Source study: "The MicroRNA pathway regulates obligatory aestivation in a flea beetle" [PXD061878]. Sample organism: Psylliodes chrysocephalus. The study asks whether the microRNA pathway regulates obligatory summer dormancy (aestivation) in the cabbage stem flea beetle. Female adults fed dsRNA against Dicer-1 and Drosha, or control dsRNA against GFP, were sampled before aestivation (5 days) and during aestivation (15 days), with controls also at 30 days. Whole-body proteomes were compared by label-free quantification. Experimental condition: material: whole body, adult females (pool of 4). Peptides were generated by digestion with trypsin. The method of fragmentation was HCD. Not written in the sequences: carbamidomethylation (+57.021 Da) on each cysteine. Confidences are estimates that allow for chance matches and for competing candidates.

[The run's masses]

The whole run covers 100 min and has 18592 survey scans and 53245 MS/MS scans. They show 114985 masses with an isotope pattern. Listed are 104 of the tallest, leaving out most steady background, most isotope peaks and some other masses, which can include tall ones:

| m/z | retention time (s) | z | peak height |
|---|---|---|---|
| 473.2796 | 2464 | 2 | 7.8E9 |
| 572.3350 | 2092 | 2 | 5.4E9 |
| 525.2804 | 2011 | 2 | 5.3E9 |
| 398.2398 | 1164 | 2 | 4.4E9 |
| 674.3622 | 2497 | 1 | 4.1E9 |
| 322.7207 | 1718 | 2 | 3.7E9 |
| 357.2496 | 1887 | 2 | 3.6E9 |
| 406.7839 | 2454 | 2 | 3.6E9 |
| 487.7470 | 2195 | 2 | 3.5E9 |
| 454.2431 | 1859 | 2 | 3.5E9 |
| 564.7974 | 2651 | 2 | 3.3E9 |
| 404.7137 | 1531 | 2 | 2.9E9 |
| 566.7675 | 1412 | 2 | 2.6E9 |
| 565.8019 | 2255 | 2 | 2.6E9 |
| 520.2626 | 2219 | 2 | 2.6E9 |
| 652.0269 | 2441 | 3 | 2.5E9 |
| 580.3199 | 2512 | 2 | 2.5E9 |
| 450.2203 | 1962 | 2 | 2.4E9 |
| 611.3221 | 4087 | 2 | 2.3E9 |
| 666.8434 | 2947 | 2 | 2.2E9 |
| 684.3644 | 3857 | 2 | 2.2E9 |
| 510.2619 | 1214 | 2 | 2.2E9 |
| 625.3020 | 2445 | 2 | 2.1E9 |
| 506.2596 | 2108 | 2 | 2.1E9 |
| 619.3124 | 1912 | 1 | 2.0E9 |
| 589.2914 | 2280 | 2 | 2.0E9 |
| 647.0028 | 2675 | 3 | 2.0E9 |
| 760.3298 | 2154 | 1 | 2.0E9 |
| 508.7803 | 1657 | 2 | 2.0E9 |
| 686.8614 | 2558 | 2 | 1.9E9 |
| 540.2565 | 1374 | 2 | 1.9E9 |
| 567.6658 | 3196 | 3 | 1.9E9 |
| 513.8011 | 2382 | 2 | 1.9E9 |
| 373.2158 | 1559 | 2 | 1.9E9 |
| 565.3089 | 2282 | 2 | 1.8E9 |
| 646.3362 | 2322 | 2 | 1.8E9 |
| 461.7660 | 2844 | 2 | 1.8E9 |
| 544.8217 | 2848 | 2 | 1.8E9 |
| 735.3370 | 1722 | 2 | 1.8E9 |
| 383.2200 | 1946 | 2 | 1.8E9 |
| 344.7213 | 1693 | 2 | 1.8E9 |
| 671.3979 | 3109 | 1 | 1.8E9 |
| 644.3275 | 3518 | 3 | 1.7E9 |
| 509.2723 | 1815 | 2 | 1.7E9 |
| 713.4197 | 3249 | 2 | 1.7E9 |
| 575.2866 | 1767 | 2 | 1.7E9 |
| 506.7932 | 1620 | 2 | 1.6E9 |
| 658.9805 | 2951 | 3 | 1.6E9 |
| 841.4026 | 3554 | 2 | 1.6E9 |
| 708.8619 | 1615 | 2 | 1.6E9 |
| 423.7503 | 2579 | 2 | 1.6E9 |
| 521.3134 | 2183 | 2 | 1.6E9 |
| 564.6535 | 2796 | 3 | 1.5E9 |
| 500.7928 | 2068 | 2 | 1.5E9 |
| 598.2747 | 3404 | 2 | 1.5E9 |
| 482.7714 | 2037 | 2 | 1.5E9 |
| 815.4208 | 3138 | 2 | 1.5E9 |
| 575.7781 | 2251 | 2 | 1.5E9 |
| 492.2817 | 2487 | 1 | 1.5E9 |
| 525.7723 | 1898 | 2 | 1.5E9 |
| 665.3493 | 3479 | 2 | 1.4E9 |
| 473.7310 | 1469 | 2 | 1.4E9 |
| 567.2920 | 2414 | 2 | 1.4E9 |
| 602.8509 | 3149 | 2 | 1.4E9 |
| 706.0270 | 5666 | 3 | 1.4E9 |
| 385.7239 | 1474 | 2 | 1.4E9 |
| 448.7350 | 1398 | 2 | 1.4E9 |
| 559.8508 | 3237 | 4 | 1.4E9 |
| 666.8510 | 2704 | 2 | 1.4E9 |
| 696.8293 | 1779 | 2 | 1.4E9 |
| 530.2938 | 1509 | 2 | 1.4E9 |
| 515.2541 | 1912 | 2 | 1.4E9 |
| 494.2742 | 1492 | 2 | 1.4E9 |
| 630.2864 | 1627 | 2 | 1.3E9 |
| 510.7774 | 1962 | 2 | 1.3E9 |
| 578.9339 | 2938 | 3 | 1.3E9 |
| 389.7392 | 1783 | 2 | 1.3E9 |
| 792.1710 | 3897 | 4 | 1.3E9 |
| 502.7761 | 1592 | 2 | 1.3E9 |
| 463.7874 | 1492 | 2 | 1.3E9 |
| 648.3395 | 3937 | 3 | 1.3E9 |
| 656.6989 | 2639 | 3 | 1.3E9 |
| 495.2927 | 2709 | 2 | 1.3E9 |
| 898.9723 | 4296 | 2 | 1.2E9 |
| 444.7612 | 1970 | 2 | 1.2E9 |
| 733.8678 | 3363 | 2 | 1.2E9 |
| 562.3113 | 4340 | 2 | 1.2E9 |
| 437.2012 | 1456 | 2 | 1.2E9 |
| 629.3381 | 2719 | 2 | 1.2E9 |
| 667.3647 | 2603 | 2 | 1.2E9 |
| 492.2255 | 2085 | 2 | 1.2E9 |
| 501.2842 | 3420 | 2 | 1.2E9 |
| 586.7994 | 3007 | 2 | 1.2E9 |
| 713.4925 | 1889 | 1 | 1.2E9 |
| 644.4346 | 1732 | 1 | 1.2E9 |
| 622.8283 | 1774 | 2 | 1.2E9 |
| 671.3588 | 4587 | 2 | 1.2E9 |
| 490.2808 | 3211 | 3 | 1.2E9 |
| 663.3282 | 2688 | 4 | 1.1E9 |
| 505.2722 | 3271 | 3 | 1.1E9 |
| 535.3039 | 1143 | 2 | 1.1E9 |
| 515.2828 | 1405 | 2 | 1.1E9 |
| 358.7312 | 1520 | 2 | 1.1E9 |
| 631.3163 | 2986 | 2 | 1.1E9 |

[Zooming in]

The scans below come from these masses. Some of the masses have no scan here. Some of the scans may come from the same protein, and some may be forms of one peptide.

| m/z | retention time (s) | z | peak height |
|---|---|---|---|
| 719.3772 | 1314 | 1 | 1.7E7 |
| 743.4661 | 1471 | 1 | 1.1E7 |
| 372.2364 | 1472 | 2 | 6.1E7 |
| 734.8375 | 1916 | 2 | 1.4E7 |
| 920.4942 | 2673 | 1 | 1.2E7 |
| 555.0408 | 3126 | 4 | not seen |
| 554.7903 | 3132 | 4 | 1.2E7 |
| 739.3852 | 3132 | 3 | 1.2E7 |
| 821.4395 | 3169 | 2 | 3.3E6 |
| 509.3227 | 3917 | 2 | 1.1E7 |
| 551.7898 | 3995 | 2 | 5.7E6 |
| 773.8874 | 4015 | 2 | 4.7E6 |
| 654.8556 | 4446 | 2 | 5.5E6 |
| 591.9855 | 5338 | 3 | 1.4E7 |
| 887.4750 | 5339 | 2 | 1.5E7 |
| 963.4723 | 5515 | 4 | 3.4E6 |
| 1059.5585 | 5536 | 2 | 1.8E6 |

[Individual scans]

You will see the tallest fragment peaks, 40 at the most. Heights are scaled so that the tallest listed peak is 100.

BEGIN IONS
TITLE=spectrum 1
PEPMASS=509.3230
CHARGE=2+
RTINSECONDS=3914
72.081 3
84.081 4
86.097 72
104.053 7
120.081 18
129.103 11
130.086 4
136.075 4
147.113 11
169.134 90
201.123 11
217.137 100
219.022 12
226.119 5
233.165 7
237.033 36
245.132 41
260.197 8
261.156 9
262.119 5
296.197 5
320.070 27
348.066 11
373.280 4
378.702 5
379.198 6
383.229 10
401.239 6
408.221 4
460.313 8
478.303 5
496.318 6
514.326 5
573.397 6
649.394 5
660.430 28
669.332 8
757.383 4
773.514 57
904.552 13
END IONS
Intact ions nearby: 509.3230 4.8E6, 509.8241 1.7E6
Ions assigned:
147.113	y1 +K
260.197	y2 +L
373.280	y3 +L
460.313	y4 +S
573.397	y5 +L
660.430	y6 +S
773.514	y7 +L
904.552	y8 +M
245.132	b2 +LM
129.103	y1-H2O
130.086	y1-NH3
217.137	a2
201.123	int(LS)
401.239	int(LSLS)
84.081	Imm-K-NH3
86.097	Imm-L/I
104.053	Imm-M
Possible identities:
1. LMLSLSLLK - 99%
Protein: Lon protease homolog (PSYICH_LOCUS650, A0A9P0G7C0)

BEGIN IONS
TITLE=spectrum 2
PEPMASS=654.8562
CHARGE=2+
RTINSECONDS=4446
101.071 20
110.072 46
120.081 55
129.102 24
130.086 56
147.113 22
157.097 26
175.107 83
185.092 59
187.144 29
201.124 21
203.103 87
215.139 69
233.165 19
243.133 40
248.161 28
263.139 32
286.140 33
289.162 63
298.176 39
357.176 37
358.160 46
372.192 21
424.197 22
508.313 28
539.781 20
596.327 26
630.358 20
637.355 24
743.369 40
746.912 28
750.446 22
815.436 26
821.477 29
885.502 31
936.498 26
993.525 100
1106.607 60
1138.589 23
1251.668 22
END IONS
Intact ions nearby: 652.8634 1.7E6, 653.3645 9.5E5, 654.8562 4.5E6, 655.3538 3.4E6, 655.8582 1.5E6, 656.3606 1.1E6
Ions assigned:
147.113	y1 +K
248.161	y2 +T
508.313	y4 +FL
637.355	y5 +E
750.446	y6 +L
821.477	y7 +A
936.498	y8 +D
993.525	y9 +G
1106.607	y10 +L
203.103	b2 +TT
129.102	y1-H2O
130.086	y1-NH3
185.092	b2-H2O
298.176	b3-H2O
175.107	a2
187.144	int(TL-CO)
215.139	int(TL)
243.133	int(LE)
286.140	int(LGD)
357.176	int(LGDA)
120.081	Imm-F
Possible identities:
1. TTLGDALEFLTK - 99%
Protein: Protein NDUFAF4 homolog (PSYICH_LOCUS9568, A0A9P0D0E6)

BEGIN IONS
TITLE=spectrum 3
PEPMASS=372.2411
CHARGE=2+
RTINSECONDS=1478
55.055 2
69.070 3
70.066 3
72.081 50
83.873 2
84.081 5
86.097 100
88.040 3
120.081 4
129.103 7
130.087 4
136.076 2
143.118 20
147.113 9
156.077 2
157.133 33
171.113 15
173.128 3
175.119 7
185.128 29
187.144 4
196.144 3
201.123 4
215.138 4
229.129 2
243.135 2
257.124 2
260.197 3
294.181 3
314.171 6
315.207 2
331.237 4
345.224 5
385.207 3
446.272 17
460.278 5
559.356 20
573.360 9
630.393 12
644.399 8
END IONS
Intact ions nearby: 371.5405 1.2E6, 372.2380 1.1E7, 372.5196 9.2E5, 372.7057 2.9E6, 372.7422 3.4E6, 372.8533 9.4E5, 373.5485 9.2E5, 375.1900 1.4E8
Ions assigned:
175.119	y1 +R
345.224	y3 +VA
446.272	y4 +T
559.356	y5 +L
630.393	y6 +A
185.128	b2 +IA
229.129	y2-NH3
157.133	a2
143.118	int(VA-CO)
171.113	int(VA)
173.128	int(TV-CO)
187.144	int(LT-CO)
201.123	int(TV)
215.138	int(LT)
72.081	Imm-V
86.097	Imm-L/I
Possible identities:
1. IALTVAR - 99%
Protein: Lon protease homolog (PSYICH_LOCUS650, A0A9P0G7C0)

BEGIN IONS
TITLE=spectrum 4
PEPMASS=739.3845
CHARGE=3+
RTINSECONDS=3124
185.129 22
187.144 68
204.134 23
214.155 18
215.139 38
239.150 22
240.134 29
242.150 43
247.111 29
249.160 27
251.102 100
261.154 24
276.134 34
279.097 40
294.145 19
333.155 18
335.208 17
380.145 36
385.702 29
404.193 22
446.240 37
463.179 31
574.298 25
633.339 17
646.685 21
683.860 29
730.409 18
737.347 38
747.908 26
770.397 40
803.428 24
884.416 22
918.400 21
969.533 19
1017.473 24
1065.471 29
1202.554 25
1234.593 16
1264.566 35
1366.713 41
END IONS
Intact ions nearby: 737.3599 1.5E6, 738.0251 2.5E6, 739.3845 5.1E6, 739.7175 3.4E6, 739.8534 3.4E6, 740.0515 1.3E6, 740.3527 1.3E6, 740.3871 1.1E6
Ions assigned:
261.154	y2 +NK
633.339	y5 +QML
770.397	y6 +H
385.702	y6++
1366.713	y12
683.860	y12++
747.908	y13++ +K
969.533	y17++
646.685	y17+++
279.097	b2 +DY
380.145	b3 +T
1234.593	b11
803.428	y14-NH3++
463.179	b4-H2O
251.102	a2
Possible identities:
1. DYTTLQKPTADLVHQMLNK - 90%
Protein: UTP--glucose-1-phosphate uridylyltransferase (PSYICH_LOCUS2641, A0A9P0CL36)

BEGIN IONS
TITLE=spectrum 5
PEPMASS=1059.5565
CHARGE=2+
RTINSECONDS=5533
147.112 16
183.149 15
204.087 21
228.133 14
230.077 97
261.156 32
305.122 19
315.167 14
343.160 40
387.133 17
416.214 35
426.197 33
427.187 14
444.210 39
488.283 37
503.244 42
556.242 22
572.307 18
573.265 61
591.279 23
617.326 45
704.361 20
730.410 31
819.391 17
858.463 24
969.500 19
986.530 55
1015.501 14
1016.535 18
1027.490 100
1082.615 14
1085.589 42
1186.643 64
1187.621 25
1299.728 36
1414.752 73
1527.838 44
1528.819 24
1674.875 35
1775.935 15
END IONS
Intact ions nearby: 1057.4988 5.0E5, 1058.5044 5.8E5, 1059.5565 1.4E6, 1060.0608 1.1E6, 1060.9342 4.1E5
Ions assigned:
147.112	y1 +K
261.156	y2 +N
488.283	y4 +NL
617.326	y5 +E
730.410	y6 +I
858.463	y7 +Q
986.530	y8 +Q
1085.589	y9 +V
1186.643	y10 +T
1299.728	y11 +L
1414.752	y12 +D
1527.838	y13 +L
1775.935	y15 +TF
230.077	b2 +NN[Deamidated]
343.160	b3 +L
444.210	b4 +T
591.279	b5 +F
704.361	b6 +L
819.391	b7 +D
969.500	y8-NH3
426.197	b4-H2O
427.187	b4-NH3
573.265	b5-H2O
1015.501	b9-H2O
315.167	a3
416.214	a4
228.133	int(VQ)
Possible identities:
1. NN[Deamidated]LTFLDLTVQQIENLNK - 50%
2. N[Deamidated]NLTFLDLTVQQIENLNK - 45%
Protein: UTP--glucose-1-phosphate uridylyltransferase (PSYICH_LOCUS2641, A0A9P0CL36)

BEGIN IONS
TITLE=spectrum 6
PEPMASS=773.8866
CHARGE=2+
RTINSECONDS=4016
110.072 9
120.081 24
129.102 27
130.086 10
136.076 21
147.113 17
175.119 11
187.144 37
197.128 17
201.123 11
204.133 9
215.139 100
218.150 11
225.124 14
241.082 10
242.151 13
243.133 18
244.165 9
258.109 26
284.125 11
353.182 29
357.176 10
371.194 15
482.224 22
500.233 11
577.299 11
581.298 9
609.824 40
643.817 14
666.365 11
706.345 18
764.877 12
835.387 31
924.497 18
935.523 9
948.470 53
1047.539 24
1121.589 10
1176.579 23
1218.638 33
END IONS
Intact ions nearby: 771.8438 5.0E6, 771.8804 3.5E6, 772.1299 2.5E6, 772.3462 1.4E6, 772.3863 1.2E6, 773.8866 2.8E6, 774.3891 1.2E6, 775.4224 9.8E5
Ions assigned:
147.113	y1 +K
218.150	y2 +A
577.299	y5 +MDI
706.345	y6 +E
835.387	y7 +E
948.470	y8 +L
1047.539	y9 +V
1176.579	y10 +E
243.133	b2 +EL
371.194	b3 +Q
500.233	b4 +E
129.102	y1-H2O
130.086	y1-NH3
201.123	y2-NH3
643.817	y11-H2O++
225.124	b2-H2O
353.182	b3-H2O
482.224	b4-H2O
581.298	b5-H2O
215.139	a2
764.877	precursor-H2O++
242.151	int(LQ)
258.109	int(QE)
357.176	int(QEV)
Possible identities:
1. ELQEVLEEMDIAK - 99%
Protein: Lon protease homolog (PSYICH_LOCUS650, A0A9P0G7C0)

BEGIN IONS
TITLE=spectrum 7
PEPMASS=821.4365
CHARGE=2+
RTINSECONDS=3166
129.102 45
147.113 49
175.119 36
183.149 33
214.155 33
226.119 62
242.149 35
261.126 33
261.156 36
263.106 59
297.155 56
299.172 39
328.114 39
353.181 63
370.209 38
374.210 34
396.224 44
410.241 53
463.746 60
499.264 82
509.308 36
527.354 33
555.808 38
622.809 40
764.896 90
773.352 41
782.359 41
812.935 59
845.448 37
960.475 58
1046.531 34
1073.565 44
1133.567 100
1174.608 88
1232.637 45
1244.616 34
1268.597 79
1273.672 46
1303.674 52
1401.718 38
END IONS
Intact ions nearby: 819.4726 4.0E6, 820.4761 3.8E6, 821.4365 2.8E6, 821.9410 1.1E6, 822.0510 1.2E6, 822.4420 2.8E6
Ions assigned:
147.113	y1 +K
261.156	y2 +N
1046.531	y9
1133.567	y10 +S
1232.637	y11 +V
1303.674	y12 +A
764.896	y14++ +PQ
410.241	b4
509.308	b5 +V
129.102	y1-H2O
183.149	a2
297.155	int(PQA)
299.172	int(QAV)
396.224	int(PQAV)
Possible identities:
1. LPQAVSSVVEEELNK - 99%
Protein: Lon protease homolog (PSYICH_LOCUS650, A0A9P0G7C0)

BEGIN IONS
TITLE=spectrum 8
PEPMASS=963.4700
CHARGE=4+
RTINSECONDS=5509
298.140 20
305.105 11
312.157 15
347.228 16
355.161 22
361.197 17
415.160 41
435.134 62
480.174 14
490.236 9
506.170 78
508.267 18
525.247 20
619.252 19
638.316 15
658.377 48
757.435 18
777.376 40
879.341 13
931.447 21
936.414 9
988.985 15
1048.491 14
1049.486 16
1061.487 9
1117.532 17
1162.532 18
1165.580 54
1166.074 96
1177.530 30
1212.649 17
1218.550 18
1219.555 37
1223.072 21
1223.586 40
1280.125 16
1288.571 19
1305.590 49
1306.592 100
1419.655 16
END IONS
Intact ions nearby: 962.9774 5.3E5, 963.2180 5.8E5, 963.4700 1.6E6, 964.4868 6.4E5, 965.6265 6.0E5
Ions assigned:
347.228	y3 +LSK
658.377	y6 +PVD
757.435	y7 +V
988.985	y17++
1117.532	y19++ +EQ
1166.074	y20++ +P
1223.586	y21++ +D
1280.125	y22++ +L
480.174	b5
1048.491	b11
1177.530	b12 +E
312.157	int(DVP)
355.161	int(PEQ)
1049.486	b11 isotope
Possible identities:
1. GYSGDPSSALLELLDPEQNSN[Deamidated]FLDHYLDVPVDLSK with an M+2 precursor - 45%
2. GYSGDPSSALLELLDPEQN[Deamidated]SNFLDHYLDVPVDLSK with an M+2 precursor - 40%
Protein: Lon protease homolog (PSYICH_LOCUS650, A0A9P0G7C0)

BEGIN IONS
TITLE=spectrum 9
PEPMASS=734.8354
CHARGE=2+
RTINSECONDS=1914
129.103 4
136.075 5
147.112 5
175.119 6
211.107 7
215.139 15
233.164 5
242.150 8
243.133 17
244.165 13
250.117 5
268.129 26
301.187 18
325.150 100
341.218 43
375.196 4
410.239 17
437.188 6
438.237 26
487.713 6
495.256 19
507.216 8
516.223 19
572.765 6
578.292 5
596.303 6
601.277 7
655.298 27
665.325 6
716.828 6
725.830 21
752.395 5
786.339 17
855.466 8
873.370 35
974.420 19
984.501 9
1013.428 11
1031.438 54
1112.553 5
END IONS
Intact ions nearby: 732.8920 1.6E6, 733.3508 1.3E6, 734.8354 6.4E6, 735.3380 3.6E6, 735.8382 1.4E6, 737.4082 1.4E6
Ions assigned:
147.112	y1 +K
244.165	y2 +P
301.187	y3 +G
655.298	y6 +GCH
786.339	y7 +M
873.370	y8 +S
437.188	y8++
974.420	y9 +T
487.713	y9++
516.223	y10++ +G
572.765	y11++ +L
601.277	y12++ +G
211.107	b2 +LN[Ammonia-loss]
268.129	b3 +G
325.150	b4 +G
438.237	b5 +L
495.256	b6 +G
596.303	b7 +T
129.103	y1-H2O
507.216	y10-H2O++
250.117	b3-H2O
578.292	b7-H2O
665.325	b8-H2O
410.239	a5
725.830	precursor-H2O++
Possible identities:
1. LN[Ammonia-loss]GGLGTSMGCHGPK - 75%
Protein: UTP--glucose-1-phosphate uridylyltransferase (PSYICH_LOCUS2641, A0A9P0CL36), if the peptide is right

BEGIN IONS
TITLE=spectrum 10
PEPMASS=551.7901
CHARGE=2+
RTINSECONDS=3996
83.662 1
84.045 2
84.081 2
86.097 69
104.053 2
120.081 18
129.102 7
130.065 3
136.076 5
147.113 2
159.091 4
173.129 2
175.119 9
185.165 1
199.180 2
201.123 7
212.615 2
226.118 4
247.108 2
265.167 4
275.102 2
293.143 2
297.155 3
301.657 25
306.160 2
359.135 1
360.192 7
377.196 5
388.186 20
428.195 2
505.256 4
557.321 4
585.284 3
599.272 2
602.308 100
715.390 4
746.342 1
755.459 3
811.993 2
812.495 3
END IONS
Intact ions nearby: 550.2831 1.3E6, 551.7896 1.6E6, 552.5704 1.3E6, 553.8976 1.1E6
Ions assigned:
175.119	y1 +R
306.160	y2 +M
377.196	y3 +A
505.256	y4 +Q
602.308	y5 +P
301.657	y5++
715.390	y6 +L
275.102	b2 +[Gln->pyro-Glu]-QY
388.186	b3 +L
585.284	y5-NH3
293.143	y5-NH3++
84.045	a1
247.108	a2
360.192	a3
226.118	int(PQ)
297.155	int(PQA)
428.195	int(PQAM)
86.097	Imm-L/I
104.053	Imm-M
136.076	Imm-Y
Possible identities:
1. [Gln->pyro-Glu]-QYLLPQAMR - 99%
Protein: Lon protease homolog (PSYICH_LOCUS650, A0A9P0G7C0)

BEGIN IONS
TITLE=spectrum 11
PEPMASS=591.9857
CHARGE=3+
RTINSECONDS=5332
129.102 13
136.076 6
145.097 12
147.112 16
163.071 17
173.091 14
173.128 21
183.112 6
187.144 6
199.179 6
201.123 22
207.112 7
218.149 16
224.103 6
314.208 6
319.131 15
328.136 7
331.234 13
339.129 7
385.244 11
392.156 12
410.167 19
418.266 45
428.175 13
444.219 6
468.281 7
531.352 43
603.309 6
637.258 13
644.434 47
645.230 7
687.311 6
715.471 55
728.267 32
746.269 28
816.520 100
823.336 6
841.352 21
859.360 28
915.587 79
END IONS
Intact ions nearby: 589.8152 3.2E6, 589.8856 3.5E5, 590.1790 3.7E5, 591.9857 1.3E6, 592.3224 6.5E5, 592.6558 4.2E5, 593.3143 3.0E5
Ions assigned:
147.112	y1 +K
218.149	y2 +A
331.234	y3 +L
418.266	y4 +S
531.352	y5 +L
644.434	y6 +L
715.471	y7 +A
816.520	y8 +T
915.587	y9 +V
428.175	b5
645.230	b7 +GC
859.360	b9 +TI
129.102	y1-H2O
201.123	y2-NH3
314.208	y3-NH3
339.129	b4-H2O
410.167	b5-H2O
728.267	b8-H2O
841.352	b9-H2O
145.097	int(TA-CO)
173.091	int(TA)
385.244	int(IVTA)
Possible identities:
1. DGPSAGCTIVTALLSLAK - 99%
Protein: Lon protease homolog (PSYICH_LOCUS650, A0A9P0G7C0)

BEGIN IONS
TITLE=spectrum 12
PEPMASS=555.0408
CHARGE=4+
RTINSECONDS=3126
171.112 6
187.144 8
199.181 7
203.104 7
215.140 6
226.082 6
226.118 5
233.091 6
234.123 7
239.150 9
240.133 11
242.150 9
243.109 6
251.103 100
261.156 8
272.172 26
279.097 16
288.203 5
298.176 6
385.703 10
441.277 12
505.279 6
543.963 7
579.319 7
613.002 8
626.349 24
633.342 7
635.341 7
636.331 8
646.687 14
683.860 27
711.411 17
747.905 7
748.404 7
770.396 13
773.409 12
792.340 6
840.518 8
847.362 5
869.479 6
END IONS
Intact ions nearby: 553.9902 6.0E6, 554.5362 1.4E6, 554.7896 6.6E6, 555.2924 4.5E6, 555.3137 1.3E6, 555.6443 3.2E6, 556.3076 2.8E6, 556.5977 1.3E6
Ions assigned:
261.156	y2 +NK
505.279	y4 +ML
633.342	y5 +Q
770.396	y6 +H
385.703	y6++
869.479	y7 +V
635.341	y11++
683.860	y12++ +P
747.905	y13++ +K
579.319	y15+++ +LQ
613.002	y16+++ +T
646.687	y17+++ +T
279.097	b2 +DY
251.103	a2
187.144	int(TL-CO)
203.104	int(TT)
215.140	int(TL)
242.150	int(LQ)
748.404	y13++ isotope
Possible identities:
1. DYTTLQKPTADLVHQMLNK with an M+1 precursor - 99%
Protein: UTP--glucose-1-phosphate uridylyltransferase (PSYICH_LOCUS2641, A0A9P0CL36)

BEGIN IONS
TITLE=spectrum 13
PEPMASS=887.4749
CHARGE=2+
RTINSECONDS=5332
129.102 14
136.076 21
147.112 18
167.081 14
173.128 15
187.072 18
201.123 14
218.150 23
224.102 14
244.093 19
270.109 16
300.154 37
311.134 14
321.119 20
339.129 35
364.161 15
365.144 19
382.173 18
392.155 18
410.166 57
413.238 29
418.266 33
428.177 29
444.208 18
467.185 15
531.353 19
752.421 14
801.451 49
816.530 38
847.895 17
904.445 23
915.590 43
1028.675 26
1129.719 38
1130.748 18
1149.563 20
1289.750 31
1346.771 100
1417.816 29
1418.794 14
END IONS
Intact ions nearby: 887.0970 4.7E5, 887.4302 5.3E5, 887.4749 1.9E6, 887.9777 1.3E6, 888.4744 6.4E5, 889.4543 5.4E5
The same neutral mass as scan 11, at another charge and at about the same time. Shared peaks include that scan's b5, y1, y2, y4, y5, y8 and y9.
Ions assigned:
147.112	y1 +K
218.150	y2 +A
418.266	y4 +SL
531.353	y5 +L
816.530	y8 +TAL
915.590	y9 +V
1028.675	y10 +I
1129.719	y11 +T
1289.750	y12 +C
1346.771	y13 +G
1417.816	y14 +A
801.451	y16++ +PS
270.109	b3 +DGP
428.177	b5 +SA
129.102	y1-H2O
201.123	y2-NH3
339.129	b4-H2O
410.166	b5-H2O
467.185	b6-H2O
Possible identities:
1. DGPSAGCTIVTALLSLAK - 99%
Protein: Lon protease homolog (PSYICH_LOCUS650, A0A9P0G7C0)

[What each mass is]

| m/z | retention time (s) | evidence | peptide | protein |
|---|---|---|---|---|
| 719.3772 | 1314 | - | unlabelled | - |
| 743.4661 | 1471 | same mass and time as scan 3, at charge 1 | IALTVAR | Lon protease homolog (A0A9P0G7C0) |
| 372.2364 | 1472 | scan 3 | IALTVAR | Lon protease homolog (A0A9P0G7C0) |
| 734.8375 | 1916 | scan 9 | LN[Ammonia-loss]GGLGTSMGCHGPK (uncertain) | UTP--glucose-1-phosphate uridylyltransferase (A0A9P0CL36), if the peptide is right |
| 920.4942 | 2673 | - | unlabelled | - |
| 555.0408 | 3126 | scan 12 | DYTTLQKPTADLVHQMLNK with an M+1 precursor | UTP--glucose-1-phosphate uridylyltransferase (A0A9P0CL36) |
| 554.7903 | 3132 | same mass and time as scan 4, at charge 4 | DYTTLQKPTADLVHQMLNK | UTP--glucose-1-phosphate uridylyltransferase (A0A9P0CL36) |
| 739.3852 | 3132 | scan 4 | DYTTLQKPTADLVHQMLNK | UTP--glucose-1-phosphate uridylyltransferase (A0A9P0CL36) |
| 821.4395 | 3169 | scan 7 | LPQAVSSVVEEELNK | Lon protease homolog (A0A9P0G7C0) |
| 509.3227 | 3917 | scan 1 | LMLSLSLLK | Lon protease homolog (A0A9P0G7C0) |
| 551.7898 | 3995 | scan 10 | [Gln->pyro-Glu]-QYLLPQAMR | Lon protease homolog (A0A9P0G7C0) |
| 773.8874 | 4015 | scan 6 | ELQEVLEEMDIAK | Lon protease homolog (A0A9P0G7C0) |
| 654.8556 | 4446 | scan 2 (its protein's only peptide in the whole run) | TTLGDALEFLTK | Protein NDUFAF4 homolog (A0A9P0D0E6) (rests on one peptide) |
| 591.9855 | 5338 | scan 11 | DGPSAGCTIVTALLSLAK | Lon protease homolog (A0A9P0G7C0) |
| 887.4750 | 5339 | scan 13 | DGPSAGCTIVTALLSLAK | Lon protease homolog (A0A9P0G7C0) |
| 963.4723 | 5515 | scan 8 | GYSGDPSSALLELLDPEQNSN[Deamidated]FLDHYLDVPVDLSK with an M+2 precursor (uncertain) | Lon protease homolog (A0A9P0G7C0) |
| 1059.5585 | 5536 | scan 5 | NN[Deamidated]LTFLDLTVQQIENLNK (site uncertain) | UTP--glucose-1-phosphate uridylyltransferase (A0A9P0CL36) |

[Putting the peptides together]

- Scans 1, 3, 6, 7, 8, 10, 11 and 13: 7 peptides of Lon protease homolog (PSYICH_LOCUS650, A0A9P0G7C0). These scans cover residues 74-86, 88-96, 159-173, 327-361, 401-409, 542-548 and 578-595 of its 683 residues.
- Scans 4, 5 and 12: 2 peptides of UTP--glucose-1-phosphate uridylyltransferase (PSYICH_LOCUS2641, A0A9P0CL36). These scans cover residues 94-112 and 139-156 of its 514 residues. Scan 9 may belong here too.